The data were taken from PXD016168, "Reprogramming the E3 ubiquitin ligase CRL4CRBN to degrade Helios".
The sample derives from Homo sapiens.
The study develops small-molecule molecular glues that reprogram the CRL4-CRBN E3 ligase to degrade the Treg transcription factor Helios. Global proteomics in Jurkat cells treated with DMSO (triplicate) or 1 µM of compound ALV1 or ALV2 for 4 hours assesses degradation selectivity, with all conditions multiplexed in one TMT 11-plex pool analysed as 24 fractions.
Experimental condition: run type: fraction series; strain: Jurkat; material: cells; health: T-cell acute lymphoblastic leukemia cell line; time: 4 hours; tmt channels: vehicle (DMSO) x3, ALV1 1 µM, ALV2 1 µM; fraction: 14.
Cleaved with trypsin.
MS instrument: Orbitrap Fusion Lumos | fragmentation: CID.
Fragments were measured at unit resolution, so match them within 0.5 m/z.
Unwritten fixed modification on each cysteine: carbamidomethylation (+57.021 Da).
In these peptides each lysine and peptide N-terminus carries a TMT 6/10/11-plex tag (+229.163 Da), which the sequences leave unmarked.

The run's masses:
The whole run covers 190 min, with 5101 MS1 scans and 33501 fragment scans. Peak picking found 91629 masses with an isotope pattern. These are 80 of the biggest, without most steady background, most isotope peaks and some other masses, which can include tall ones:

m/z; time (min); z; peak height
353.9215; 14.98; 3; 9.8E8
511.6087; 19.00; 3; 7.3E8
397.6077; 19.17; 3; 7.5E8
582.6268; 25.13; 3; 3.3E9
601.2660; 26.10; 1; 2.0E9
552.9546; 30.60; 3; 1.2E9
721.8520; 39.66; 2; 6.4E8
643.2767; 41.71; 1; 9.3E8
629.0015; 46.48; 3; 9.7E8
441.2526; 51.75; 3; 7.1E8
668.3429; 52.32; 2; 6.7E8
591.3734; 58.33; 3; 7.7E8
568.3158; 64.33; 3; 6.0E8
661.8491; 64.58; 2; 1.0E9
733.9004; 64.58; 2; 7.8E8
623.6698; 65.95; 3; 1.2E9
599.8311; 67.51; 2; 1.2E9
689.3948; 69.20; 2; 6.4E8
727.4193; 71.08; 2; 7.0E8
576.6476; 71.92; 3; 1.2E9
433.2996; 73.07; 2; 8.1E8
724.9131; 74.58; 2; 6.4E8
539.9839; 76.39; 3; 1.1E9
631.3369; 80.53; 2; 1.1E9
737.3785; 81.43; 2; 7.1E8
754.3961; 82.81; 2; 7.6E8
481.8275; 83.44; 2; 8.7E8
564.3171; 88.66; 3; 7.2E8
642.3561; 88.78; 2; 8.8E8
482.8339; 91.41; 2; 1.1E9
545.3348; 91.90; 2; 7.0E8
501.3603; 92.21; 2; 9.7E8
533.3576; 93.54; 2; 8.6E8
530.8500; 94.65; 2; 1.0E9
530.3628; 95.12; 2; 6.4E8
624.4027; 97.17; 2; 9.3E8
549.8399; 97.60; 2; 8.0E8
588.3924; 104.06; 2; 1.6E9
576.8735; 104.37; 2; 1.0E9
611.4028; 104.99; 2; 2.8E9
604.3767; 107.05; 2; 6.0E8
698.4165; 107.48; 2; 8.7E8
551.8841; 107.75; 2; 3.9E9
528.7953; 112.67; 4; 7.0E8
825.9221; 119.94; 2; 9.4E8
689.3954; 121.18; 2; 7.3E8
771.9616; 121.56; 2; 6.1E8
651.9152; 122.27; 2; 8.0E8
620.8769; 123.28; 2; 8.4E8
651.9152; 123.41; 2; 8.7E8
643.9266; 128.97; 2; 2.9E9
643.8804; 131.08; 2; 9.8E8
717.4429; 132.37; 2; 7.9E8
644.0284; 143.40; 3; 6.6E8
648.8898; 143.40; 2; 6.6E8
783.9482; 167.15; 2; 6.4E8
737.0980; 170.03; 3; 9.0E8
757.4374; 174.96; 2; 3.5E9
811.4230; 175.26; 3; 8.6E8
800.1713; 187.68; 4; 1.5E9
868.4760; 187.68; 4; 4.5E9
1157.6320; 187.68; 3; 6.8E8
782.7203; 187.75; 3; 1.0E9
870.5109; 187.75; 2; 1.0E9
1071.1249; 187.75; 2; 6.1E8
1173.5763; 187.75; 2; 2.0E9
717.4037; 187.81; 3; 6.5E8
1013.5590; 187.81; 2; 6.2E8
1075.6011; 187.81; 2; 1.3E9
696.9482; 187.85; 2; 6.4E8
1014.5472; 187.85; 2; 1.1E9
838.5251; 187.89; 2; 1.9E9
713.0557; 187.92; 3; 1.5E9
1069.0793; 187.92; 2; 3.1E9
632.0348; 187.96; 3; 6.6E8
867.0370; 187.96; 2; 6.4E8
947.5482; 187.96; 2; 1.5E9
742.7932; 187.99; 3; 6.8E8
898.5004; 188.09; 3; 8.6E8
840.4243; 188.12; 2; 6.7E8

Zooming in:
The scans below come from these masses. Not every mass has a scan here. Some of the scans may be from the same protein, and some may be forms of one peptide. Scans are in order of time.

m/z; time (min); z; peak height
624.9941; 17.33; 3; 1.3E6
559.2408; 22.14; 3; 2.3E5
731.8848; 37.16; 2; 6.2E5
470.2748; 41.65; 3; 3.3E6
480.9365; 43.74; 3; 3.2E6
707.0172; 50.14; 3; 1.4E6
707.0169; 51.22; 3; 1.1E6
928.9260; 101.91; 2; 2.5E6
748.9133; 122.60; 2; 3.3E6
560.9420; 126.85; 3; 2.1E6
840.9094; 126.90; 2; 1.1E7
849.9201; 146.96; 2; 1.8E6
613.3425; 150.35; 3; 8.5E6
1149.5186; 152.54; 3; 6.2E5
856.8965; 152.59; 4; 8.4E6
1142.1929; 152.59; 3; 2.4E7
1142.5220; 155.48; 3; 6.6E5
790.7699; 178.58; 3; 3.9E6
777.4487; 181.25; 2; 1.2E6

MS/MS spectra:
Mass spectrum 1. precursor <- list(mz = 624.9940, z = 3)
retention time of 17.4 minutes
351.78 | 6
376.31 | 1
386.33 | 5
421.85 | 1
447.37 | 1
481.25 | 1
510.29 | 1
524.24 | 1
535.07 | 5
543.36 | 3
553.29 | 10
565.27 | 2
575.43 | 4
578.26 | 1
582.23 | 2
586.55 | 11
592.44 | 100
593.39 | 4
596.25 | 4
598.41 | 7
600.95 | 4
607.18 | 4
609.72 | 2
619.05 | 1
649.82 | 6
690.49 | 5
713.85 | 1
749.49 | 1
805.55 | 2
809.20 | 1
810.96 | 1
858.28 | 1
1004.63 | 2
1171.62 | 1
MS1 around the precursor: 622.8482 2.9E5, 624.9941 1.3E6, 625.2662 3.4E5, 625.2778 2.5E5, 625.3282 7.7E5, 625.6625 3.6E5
Ions assigned: y8++ = 586.55 | b2++ = 351.78 | b7++ = 649.82 | b3-H3PO4++ = 386.33 | b5++ = 535.07 | y4 = 690.49 | b7-H3PO4++ = 600.95 | y3 = 575.43 | b6-H3PO4++ = 543.36 | y7 = 1004.63 | y5 = 805.55 | y8 = 1171.62
Sequence: KDS(+79.97)AQDDQAK
Estimated confidence: secure
Other possibilities: none close
Source protein: Protein flightless-1 homolog (FLII, Q13045)

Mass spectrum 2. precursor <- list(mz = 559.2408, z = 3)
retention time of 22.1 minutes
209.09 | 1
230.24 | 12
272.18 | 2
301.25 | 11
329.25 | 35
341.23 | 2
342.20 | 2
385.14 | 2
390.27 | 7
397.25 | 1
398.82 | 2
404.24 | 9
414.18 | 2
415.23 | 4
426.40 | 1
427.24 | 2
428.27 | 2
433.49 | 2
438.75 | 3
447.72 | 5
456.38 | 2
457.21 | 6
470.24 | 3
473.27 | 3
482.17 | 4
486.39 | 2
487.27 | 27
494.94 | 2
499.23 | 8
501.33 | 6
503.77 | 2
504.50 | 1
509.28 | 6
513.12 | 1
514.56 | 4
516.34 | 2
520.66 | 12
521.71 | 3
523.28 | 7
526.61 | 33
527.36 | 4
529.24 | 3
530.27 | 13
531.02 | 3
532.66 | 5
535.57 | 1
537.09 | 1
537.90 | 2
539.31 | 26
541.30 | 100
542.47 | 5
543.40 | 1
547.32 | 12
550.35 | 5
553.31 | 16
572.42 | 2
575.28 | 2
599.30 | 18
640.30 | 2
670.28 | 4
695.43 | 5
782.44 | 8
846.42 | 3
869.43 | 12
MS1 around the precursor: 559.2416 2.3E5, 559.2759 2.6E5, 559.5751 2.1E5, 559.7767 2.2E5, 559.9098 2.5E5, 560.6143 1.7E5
Ions assigned: y3-NH3 = 329.25 | prec-H3PO4+++ = 526.61 | y9++ = 539.31 | b3 = 599.30 | prec-H2O+++ = 553.31 | y9-H2O++ = 530.27 | y7 = 869.43 | b5++ = 404.24 | y6 = 782.44 | b3-H3PO4 = 501.33 | y4 = 509.28 | y5 = 695.43 | b6++ = 447.72 | b4 = 670.28 | y8++ = 503.77 | b6-H3PO4++ = 398.82
Sequence: S(+79.97)SDAHSSWYNGR
Estimated confidence: probable
Other possibilities: SS(+79.97)DAHSSWYNGR (outside chance)
Too few site-determining ions to place the modification firmly.
Source protein: RNA-binding motif protein, X-linked 2 (RBMX2, Q9Y388)

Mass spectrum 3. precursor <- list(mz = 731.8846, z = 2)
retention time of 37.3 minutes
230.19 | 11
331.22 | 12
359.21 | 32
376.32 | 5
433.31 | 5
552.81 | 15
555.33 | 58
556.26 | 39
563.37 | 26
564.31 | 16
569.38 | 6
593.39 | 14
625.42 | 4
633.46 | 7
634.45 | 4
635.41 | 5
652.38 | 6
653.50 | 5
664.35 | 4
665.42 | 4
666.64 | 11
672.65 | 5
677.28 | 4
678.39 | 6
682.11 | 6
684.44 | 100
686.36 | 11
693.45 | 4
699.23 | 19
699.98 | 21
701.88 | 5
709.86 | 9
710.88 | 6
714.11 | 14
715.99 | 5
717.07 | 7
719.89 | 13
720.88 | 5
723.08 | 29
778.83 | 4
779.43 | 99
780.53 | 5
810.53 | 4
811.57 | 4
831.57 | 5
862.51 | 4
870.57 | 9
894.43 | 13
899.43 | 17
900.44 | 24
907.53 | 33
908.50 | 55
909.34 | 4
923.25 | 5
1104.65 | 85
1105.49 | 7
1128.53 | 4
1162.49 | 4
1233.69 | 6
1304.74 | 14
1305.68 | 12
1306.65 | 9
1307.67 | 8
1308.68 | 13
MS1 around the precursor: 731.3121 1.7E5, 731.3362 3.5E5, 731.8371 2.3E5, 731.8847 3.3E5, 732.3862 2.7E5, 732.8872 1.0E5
Ions assigned: b4 = 684.44 | y5 = 779.43 | y8 = 1104.65 | b1 = 359.21 | prec-H2O++ = 723.08 | y8++ = 552.81 | y3 = 593.39 | y6 = 894.43 | a1 = 331.22 | b6 = 870.57 | y8 M+1 = 1105.49 | b3 = 569.38 | y1 = 376.32 | y2 = 433.31 | y5 M+1 = 780.53
Sequence: EPLDGECGK
Estimated confidence: secure
Other possibilities: none close
Source protein: Zinc finger MYM-type protein 6 (ZMYM6, O95789)

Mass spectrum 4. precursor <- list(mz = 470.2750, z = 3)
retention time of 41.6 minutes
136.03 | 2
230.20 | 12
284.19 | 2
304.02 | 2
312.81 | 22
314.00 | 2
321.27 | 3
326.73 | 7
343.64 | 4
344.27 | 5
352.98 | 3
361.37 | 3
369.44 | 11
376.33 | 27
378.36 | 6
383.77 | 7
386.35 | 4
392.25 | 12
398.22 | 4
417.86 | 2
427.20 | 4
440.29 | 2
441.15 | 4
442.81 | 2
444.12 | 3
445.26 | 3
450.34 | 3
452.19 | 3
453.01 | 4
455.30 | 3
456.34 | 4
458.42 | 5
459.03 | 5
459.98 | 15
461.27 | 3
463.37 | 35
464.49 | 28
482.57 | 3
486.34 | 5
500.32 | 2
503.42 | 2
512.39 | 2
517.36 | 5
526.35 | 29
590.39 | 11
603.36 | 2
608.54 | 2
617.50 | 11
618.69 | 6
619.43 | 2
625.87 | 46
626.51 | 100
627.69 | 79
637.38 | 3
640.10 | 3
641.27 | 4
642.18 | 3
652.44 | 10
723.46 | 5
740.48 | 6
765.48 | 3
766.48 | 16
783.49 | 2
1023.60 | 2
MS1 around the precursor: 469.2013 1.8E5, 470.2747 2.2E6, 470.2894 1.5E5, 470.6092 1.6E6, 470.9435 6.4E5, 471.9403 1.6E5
Ions assigned: y3 = 626.51 | y2 = 463.37 | y1 = 376.33 | b4-NH3 = 766.48 | b4++ = 392.25 | b3-NH3 = 652.44 | y4 = 740.48 | b6++ = 517.36 | b1 = 386.35 | b4-H2O = 765.48 | y6 = 1023.60 | y6++ = 512.39 | b4 = 783.49 | imm Y = 136.03
Sequence: RPWNYSK
Estimated confidence: secure
Other possibilities: none close
Source protein: Large ribosomal subunit protein mL44 (MRPL44, Q9H9J2)

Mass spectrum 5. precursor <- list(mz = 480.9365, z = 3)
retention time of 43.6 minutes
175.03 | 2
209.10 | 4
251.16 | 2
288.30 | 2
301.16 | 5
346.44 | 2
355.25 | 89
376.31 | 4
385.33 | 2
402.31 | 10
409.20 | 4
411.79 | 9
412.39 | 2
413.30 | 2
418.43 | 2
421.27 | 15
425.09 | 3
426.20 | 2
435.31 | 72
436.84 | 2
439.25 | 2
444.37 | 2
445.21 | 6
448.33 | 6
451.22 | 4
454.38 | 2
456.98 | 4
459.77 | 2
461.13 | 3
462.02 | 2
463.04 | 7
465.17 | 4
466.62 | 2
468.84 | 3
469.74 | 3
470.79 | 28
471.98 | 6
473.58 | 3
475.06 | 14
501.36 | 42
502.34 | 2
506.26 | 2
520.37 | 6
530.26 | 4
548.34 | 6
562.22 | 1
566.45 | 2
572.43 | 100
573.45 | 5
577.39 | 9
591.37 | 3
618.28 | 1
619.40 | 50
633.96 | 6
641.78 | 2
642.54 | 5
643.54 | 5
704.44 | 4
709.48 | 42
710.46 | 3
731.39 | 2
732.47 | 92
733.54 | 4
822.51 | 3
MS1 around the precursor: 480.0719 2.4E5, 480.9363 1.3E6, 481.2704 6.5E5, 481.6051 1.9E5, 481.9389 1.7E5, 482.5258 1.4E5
Ions assigned: y5 = 572.43 | b5 = 732.47 | y6++ = 355.25 | b6++ = 435.31 | b4 = 619.40 | y6 = 709.48 | y4 = 501.36 | b7++ = 470.79 | prec-H2O+++ = 475.06 | y3 = 402.31 | y7++ = 411.79 | b9++ = 577.39 | b10++ = 633.96 | b3 = 548.34 | y5 M+1 = 573.45 | b5 M+1 = 733.54 | y6 M+1 = 710.46 | y7 = 822.51 | y4 M+1 = 502.34 | y2 = 288.30
Sequence: ACSAIHAVNLR
Estimated confidence: secure
Other possibilities: none close
Source protein: Protein flightless-1 homolog (FLII, Q13045)

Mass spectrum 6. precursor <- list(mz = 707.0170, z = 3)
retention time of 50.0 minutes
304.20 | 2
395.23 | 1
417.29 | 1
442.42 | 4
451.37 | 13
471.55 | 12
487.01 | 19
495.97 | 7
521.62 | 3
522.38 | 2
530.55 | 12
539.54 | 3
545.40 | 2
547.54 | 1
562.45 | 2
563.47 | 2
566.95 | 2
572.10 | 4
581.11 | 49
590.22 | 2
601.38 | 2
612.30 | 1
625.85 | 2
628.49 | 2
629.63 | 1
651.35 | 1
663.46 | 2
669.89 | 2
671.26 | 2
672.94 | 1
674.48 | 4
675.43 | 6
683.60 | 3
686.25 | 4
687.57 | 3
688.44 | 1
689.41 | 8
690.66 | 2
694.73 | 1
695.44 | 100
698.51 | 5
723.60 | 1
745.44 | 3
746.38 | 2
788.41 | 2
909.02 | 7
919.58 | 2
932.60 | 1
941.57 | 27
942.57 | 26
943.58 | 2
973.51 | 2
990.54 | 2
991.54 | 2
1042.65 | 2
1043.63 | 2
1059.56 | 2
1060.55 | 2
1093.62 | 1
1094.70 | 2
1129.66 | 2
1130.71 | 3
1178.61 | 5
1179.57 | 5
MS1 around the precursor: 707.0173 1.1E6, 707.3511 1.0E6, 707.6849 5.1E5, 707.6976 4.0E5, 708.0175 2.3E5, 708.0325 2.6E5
Ions assigned: b10-H2O++ = 581.11 | y8 = 941.57 | b7-H2O++ = 451.37 | b9-H2O++ = 530.55 | y8++ = 471.55 | b10 = 1178.61 | b2 = 442.42 | y5 = 674.48 | y6 = 745.44 | b9++ = 539.54 | b8 = 990.54 | y10 = 1129.66 | y9 = 1042.65
Sequence: S(+27.99)PSDSSTASTPVAEQIER
Estimated confidence: outside chance
Other possibilities: SPS(+27.99)DSSTASTPVAEQIER (outside chance); SPSDS(+27.99)STASTPVAEQIER (outside chance); SPSDSS(+27.99)TASTPVAEQIER (outside chance)
Too few site-determining ions to place the modification firmly.
Source protein: Drebrin (DBN1, Q16643)

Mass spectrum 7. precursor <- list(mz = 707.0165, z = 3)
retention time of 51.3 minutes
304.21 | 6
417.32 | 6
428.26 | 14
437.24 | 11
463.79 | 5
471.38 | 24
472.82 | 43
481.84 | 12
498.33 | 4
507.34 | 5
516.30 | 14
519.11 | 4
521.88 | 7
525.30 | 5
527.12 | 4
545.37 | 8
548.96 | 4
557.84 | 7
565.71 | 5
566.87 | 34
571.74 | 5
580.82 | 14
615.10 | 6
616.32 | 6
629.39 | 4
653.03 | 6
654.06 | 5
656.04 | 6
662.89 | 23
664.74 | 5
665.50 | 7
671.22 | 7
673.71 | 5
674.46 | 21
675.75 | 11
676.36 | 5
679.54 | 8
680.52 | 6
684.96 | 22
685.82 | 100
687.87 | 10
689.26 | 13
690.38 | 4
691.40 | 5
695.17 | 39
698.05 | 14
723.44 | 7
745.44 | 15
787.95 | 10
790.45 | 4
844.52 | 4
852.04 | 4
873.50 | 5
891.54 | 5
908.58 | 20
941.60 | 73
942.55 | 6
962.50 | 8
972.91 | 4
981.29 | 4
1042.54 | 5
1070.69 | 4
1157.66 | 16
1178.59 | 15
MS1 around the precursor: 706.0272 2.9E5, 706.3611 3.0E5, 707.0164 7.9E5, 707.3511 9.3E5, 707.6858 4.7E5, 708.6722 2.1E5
Ions assigned: y8 = 941.60 | y8++ = 471.38 | y5 = 674.46 | b16++ = 908.58 | y10 = 1157.66 | y6 = 745.44 | b10 = 1178.59 | b10-H2O++ = 580.82 | b8++ = 481.84 | b12++ = 687.87 | b14++ = 787.95 | y4 = 545.37 | b8 = 962.50 | b13++ = 723.44 | y12++ = 665.50 | y9++ = 521.88 | y2 = 304.21 | b4 = 616.32 | y3 = 417.32 | y11++ = 615.10 | y8 M+1 = 942.55 | y9 = 1042.54 | b7 = 891.54 | b7-H2O = 873.50 | b6 = 790.45 | y7 = 844.52 | b15++ = 852.04 | b11-H2O++ = 629.39
Sequence: SPSDSSTAS(+27.99)TPVAEQIER
Estimated confidence: favoured
Other possibilities: SPSDSSTAST(+27.99)PVAEQIER (outside chance)
Too few site-determining ions to place the modification firmly.
Source protein: Drebrin (DBN1, Q16643)

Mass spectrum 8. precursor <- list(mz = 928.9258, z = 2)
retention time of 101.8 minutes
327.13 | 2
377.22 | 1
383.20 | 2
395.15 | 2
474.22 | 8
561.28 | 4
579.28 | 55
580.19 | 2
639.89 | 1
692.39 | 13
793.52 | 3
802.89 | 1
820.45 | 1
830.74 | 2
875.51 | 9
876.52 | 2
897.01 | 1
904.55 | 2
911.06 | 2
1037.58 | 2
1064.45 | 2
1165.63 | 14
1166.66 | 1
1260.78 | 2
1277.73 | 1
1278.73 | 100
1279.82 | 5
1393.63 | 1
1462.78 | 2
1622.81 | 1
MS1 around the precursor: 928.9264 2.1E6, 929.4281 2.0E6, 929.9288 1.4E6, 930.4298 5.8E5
Ions assigned: b9 or y11 = 1278.73 | y5 = 579.28 | b8 or y10 = 1165.63 | y6 = 692.39 | b5 = 793.52 | b7 = 1037.58 | b9-H2O = 1260.78 | y3 = 395.15 | y5 M+1 = 580.19 | b11 = 1462.78 | b6-H2O = 904.55 | y3-H2O = 377.22 | b12 = 1622.81
Sequence: YADLTEDQLPSCES
Estimated confidence: secure
Other possibilities: none close
Source protein: Phosphoglycerate mutase 1 (PGAM1, P18669)

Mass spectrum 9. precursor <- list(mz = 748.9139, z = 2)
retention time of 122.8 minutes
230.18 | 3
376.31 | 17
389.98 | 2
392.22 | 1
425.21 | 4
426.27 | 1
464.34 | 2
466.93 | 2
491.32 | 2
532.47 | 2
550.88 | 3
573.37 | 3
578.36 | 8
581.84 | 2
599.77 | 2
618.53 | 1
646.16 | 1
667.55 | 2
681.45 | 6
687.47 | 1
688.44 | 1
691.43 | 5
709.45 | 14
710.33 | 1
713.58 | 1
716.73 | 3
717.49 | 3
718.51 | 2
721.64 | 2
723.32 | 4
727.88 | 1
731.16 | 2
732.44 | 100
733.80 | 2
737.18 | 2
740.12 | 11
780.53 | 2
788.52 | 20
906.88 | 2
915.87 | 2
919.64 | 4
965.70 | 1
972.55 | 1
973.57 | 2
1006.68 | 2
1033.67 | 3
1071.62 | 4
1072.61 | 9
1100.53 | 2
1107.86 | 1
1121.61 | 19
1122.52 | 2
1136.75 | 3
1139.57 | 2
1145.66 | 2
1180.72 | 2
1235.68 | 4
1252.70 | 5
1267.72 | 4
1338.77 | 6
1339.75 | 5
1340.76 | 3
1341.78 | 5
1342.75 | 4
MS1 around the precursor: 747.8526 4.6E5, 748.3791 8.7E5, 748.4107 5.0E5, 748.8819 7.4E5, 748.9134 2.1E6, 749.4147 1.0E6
Ions assigned: y5 = 788.52 | b8 = 1121.61 | y1 = 376.31 | b4 = 709.45 | prec-H2O++ = 740.12 | b3 = 578.36 | a4 = 681.45 | y6 = 919.64 | y7 = 1033.67 | b2 = 464.34 | y2 = 491.32 | b8 M+1 = 1122.52 | b4 M+1 = 710.33
Sequence: SFNMPSLDK
Estimated confidence: secure
Other possibilities: none close
Source protein: Melanoma inhibitory activity protein 2 (MIA2, Q96PC5) (or a close relative)

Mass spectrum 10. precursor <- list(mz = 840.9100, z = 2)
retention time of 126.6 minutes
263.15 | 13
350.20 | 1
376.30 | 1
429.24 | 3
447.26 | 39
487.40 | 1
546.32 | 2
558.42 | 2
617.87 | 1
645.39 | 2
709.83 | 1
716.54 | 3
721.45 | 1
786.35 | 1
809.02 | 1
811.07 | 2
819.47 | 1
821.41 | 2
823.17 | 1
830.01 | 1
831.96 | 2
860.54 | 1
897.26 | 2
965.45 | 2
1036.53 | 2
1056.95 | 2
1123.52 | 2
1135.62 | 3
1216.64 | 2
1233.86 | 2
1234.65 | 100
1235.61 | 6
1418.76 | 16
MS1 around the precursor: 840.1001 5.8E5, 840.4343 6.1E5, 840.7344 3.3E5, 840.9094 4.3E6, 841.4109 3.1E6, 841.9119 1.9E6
Ions assigned: b11 = 1234.65 | y4 = 447.26 | b13 = 1418.76 | y2 = 263.15 | b11 M+1 = 1235.61 | b10 = 1135.62 | b6 = 716.54 | y4-H2O = 429.24 | b11-H2O = 1216.64 | y9 = 965.45 | y10 = 1036.53 | y5 = 546.32 | b5 = 645.39 | b4 = 558.42 | b8 = 860.54 | b3 = 487.40 | y3 = 350.20
Sequence: VASASAGSCDVPSPF
Estimated confidence: secure
Other possibilities: none close
Source protein: Drebrin (DBN1, Q16643)

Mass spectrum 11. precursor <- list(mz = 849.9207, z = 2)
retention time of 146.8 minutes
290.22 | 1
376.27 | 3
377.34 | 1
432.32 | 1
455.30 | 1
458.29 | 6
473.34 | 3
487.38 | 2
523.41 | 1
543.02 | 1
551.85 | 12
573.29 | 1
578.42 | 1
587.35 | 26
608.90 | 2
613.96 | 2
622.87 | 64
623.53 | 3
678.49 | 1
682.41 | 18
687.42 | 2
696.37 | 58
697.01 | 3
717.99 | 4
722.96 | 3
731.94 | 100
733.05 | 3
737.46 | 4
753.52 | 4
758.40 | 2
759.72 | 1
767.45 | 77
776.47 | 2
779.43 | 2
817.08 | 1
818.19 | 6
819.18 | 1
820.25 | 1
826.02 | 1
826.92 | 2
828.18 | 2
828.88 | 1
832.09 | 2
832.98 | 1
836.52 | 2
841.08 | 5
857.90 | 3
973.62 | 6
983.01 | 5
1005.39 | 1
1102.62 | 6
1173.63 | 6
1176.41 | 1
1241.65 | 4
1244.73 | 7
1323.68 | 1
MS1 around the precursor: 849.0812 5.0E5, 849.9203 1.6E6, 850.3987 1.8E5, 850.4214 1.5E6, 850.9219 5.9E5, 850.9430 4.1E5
Ions assigned: b12++ = 731.94 | b13++ = 767.45 | b10++ = 622.87 | b11++ = 696.37 | b9++ = 587.35 | b8++ = 551.85 | b10 = 1244.73 | b8 = 1102.62 | b2 = 458.29 | b7 = 973.62 | b9 = 1173.63 | prec-H2O++ = 841.08 | y12 = 1241.65 | b5 = 779.43 | b6 = 836.52 | y4 = 455.30
Sequence: IDYGTGHEAAFAAF
Estimated confidence: secure
Other possibilities: none close
Source protein: Serine/threonine-protein phosphatase 2A activator (PTPA, Q15257)

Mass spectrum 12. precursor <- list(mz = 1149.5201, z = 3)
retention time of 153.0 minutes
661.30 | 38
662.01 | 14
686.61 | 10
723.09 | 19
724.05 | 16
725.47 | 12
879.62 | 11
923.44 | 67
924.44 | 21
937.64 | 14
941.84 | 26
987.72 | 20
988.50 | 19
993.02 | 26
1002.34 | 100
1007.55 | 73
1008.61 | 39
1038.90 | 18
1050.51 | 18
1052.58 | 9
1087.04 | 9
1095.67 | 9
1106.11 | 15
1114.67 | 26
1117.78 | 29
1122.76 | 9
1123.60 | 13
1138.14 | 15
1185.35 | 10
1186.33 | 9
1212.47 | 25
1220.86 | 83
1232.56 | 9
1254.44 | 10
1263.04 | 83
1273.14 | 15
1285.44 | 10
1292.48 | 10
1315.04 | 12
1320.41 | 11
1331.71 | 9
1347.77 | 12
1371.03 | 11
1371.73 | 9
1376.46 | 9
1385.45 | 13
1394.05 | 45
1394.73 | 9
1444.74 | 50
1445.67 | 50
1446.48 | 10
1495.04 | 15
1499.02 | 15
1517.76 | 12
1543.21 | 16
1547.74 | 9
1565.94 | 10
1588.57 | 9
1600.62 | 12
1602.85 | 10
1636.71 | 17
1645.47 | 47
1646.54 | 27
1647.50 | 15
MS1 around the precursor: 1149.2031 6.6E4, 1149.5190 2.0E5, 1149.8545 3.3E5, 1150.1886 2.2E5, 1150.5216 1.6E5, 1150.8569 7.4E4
Ions assigned: no ion series assigned
Sequence: unassigned

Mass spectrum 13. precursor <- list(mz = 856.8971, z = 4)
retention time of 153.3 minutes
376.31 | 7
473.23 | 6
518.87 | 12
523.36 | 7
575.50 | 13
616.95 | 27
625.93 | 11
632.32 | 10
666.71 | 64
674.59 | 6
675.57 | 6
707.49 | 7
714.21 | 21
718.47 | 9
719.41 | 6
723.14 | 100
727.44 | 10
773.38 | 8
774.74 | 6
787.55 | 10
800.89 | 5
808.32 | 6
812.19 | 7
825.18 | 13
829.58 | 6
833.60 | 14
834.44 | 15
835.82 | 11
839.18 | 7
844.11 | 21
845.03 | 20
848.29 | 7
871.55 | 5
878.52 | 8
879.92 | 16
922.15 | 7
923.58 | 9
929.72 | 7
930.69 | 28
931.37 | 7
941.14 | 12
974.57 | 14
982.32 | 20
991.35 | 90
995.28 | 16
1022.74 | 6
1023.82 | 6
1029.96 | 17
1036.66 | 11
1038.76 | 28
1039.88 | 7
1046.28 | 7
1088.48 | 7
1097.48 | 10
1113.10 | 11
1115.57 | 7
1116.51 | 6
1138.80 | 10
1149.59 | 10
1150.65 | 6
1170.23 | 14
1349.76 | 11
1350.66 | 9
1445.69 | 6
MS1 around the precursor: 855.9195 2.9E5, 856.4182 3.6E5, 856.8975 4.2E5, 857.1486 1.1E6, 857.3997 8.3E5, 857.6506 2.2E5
Ions assigned: y13++ = 723.14 | b16++ = 991.35 | y17++ = 930.69 | y19++ = 1038.76 | y16++ = 879.92 | y18++ = 995.28 | b8++ = 575.50 | b7++ = 518.87 | b7 = 1036.66 | y11++ or b9++ = 625.93 | b10 = 1349.76 | y14++ = 787.55 | b8 = 1149.59 | y21++ = 1138.80 | b10 M+1 = 1350.66 | b6 = 923.58 | y8 = 878.52 | y6 = 707.49 | b8 M+1 = 1150.65 | y4 = 473.23 | y12++ = 674.59 | b5 = 808.32
Sequence: DNSDFDLLTVSETANEPPQDEGNSFNSPR
Estimated confidence: secure
Other possibilities: none close
Source protein: Eukaryotic translation initiation factor 3 subunit D (EIF3D, O15371)

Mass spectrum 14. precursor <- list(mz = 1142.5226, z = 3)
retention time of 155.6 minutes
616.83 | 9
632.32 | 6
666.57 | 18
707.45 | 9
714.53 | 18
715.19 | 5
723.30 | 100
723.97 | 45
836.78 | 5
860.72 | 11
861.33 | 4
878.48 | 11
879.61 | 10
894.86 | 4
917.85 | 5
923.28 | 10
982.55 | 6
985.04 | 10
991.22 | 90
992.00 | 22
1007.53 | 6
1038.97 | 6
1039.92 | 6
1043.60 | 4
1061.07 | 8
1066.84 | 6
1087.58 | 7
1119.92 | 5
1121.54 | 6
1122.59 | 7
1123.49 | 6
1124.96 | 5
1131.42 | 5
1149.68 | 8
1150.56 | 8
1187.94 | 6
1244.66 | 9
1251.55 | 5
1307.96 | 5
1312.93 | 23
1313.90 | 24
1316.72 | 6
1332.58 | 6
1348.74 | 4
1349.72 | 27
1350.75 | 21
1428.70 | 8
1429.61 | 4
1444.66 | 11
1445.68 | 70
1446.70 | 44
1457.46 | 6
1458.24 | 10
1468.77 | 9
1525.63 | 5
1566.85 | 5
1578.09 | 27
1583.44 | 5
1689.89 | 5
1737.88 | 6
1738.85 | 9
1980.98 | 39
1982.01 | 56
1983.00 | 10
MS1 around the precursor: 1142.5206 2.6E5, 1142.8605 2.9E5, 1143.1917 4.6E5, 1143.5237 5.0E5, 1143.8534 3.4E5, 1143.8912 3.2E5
Compared with scan 13, the neutral mass is about 0.99 Da heavier. Recurring here: scan 13's b8, b10, b16++, y6, y8, y13++ and y19++.
Ions assigned: y13++ = 723.30 | b16++ = 991.22 | y13 = 1445.68 | b16 M+1 = 1982.01 | y13 M+1 = 1446.70 | b16 = 1980.98 | b27++ = 1578.09 | b10 = 1349.72 | b10 M+1 = 1350.75 | y8 = 878.48 | b14-H2O++ = 860.72 | y6 = 707.45 | y13-NH3 = 1428.70 | b8 = 1149.68 | y10 = 1122.59 | y9 = 1007.53 | y10 M+1 = 1123.49 | y19++ = 1038.97 | b14 = 1737.88 | y11 = 1251.55 | y13-NH3 M+1 = 1429.61 | y12 = 1348.74
Sequence: DNSDFDLLTVSETANEPPQ(+0.98)DEGNSFNSPR
Estimated confidence: uncertain
Other possibilities: DNSDFDLLTVSETANEPPQDEGN(+0.98)SFNSPR (outside chance)
Too few site-determining ions to place the modification firmly.
Source protein: Eukaryotic translation initiation factor 3 subunit D (EIF3D, O15371), if the peptide is right

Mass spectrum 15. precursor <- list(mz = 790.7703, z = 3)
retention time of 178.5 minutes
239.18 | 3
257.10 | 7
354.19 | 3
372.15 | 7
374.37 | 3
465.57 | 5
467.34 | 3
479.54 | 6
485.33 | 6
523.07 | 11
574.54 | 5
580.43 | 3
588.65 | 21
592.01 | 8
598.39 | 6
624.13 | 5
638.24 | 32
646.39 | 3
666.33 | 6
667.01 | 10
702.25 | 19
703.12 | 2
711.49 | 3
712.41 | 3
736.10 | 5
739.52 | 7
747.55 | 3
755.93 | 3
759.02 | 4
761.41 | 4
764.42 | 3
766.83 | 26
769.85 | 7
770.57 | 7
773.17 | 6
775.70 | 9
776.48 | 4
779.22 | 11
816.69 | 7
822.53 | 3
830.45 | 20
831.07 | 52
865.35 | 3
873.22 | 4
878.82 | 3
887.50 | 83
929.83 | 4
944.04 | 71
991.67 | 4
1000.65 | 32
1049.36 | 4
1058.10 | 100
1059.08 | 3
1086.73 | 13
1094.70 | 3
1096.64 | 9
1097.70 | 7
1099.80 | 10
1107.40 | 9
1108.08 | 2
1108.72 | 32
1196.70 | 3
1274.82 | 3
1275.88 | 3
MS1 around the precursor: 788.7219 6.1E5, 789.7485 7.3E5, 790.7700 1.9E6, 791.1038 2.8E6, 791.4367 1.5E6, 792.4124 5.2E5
Ions assigned: b7++ = 638.24 | b10++ = 766.83 | b6++ = 588.65 | b11++ = 830.45 | b9++ = 702.25 | b5++ = 523.07 | y10 = 1096.64 | y10 M+1 = 1097.70 | y2 = 257.10 | y3 = 372.15 | y4 = 485.33 | b8++ = 666.33 | b2++ = 374.37 | y6 = 711.49 | y2-H2O = 239.18 | y3-H2O = 354.19 | b2 = 747.55 | b7 = 1274.82 | b7 M+1 = 1275.88 | b16++ = 1108.08
Sequence: CKPISMVGAEQLLLDTH
Estimated confidence: secure
Other possibilities: none close
Source protein: Vacuolar protein sorting-associated protein 53 homolog (VPS53, Q5VIR6)

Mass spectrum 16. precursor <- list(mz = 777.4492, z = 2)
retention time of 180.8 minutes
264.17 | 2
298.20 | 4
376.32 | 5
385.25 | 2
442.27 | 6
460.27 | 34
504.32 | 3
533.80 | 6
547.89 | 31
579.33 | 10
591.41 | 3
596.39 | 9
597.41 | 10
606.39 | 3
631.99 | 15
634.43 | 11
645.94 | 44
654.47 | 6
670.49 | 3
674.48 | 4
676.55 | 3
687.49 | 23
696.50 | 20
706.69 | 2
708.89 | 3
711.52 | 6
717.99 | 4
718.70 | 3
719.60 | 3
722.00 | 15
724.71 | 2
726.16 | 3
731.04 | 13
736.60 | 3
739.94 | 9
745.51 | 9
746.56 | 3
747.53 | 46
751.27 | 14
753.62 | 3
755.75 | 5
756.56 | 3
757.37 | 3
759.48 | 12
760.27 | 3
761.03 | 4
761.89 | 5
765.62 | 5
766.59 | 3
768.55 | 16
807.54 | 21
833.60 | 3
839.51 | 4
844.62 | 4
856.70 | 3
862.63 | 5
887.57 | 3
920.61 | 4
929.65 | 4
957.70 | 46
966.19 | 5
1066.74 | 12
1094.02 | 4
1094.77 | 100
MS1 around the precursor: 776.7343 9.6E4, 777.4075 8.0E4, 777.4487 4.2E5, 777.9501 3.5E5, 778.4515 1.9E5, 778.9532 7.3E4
Ions assigned: b8 = 1094.77 | b5 = 747.53 | b7 = 957.70 | b10++ = 645.94 | y5 = 460.27 | b8++ = 547.89 | y8 = 807.54 | b11++ = 696.50 | prec-H2O++ = 768.55 | b12-H2O++ = 731.04 | a8 = 1066.74 | b4 = 634.43 | y6 = 597.41 | y6-H2O = 579.33 | b9++ = 596.39 | b12++ = 739.94 | y5-H2O = 442.27 | y9 = 920.61 | b6 = 844.62 | a7 = 929.65 | a5 = 719.60 | a4 = 606.39 | y3 = 264.17
Sequence: FGSLLPIHPVTSG
Estimated confidence: secure
Other possibilities: none close
Source protein: Serine/threonine-protein phosphatase 2A activator (PTPA, Q15257)

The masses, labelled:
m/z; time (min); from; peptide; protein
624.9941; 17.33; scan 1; KDS(+79.97)AQDDQAK; FLII
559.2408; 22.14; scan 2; S(+79.97)SDAHSSWYNGR (site uncertain); RBMX2
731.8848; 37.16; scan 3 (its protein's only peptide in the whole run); EPLDGECGK; ZMYM6 (rests on one peptide)
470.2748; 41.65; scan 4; RPWNYSK; MRPL44
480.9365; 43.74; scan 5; ACSAIHAVNLR; FLII
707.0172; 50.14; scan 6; S(+27.99)PSDSSTASTPVAEQIER (site uncertain); DBN1
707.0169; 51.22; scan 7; SPSDSSTAS(+27.99)TPVAEQIER (site uncertain); DBN1
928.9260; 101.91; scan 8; YADLTEDQLPSCES; PGAM1
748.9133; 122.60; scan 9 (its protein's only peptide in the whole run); SFNMPSLDK; MIA2 (or a close relative) (rests on one peptide)
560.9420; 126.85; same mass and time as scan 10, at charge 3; VASASAGSCDVPSPF; DBN1
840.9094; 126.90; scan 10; VASASAGSCDVPSPF; DBN1
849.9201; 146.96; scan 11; IDYGTGHEAAFAAF; PTPA
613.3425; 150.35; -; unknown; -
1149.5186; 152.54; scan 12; unknown; -
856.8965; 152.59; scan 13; DNSDFDLLTVSETANEPPQDEGNSFNSPR; EIF3D
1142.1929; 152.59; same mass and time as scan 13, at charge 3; DNSDFDLLTVSETANEPPQDEGNSFNSPR; EIF3D
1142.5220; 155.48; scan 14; DNSDFDLLTVSETANEPPQ(+0.98)DEGNSFNSPR (uncertain); EIF3D, if the peptide is right
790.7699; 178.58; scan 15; CKPISMVGAEQLLLDTH; VPS53
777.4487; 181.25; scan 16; FGSLLPIHPVTSG; PTPA

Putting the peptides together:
- Scans 1 and 5: 2 peptides of Protein flightless-1 homolog (FLII, Q13045). These scans cover residues 434-443 and 559-569 of its 1269 residues.
- Scans 6, 7 and 10: 2 peptides of Drebrin (DBN1, Q16643). These scans cover residues 300-314 and 337-354 of its 649 residues.
- Scans 11 and 16: 2 peptides of Serine/threonine-protein phosphatase 2A activator (PTPA, Q15257). These scans cover residues 184-197 and 346-358 of its 358 residues.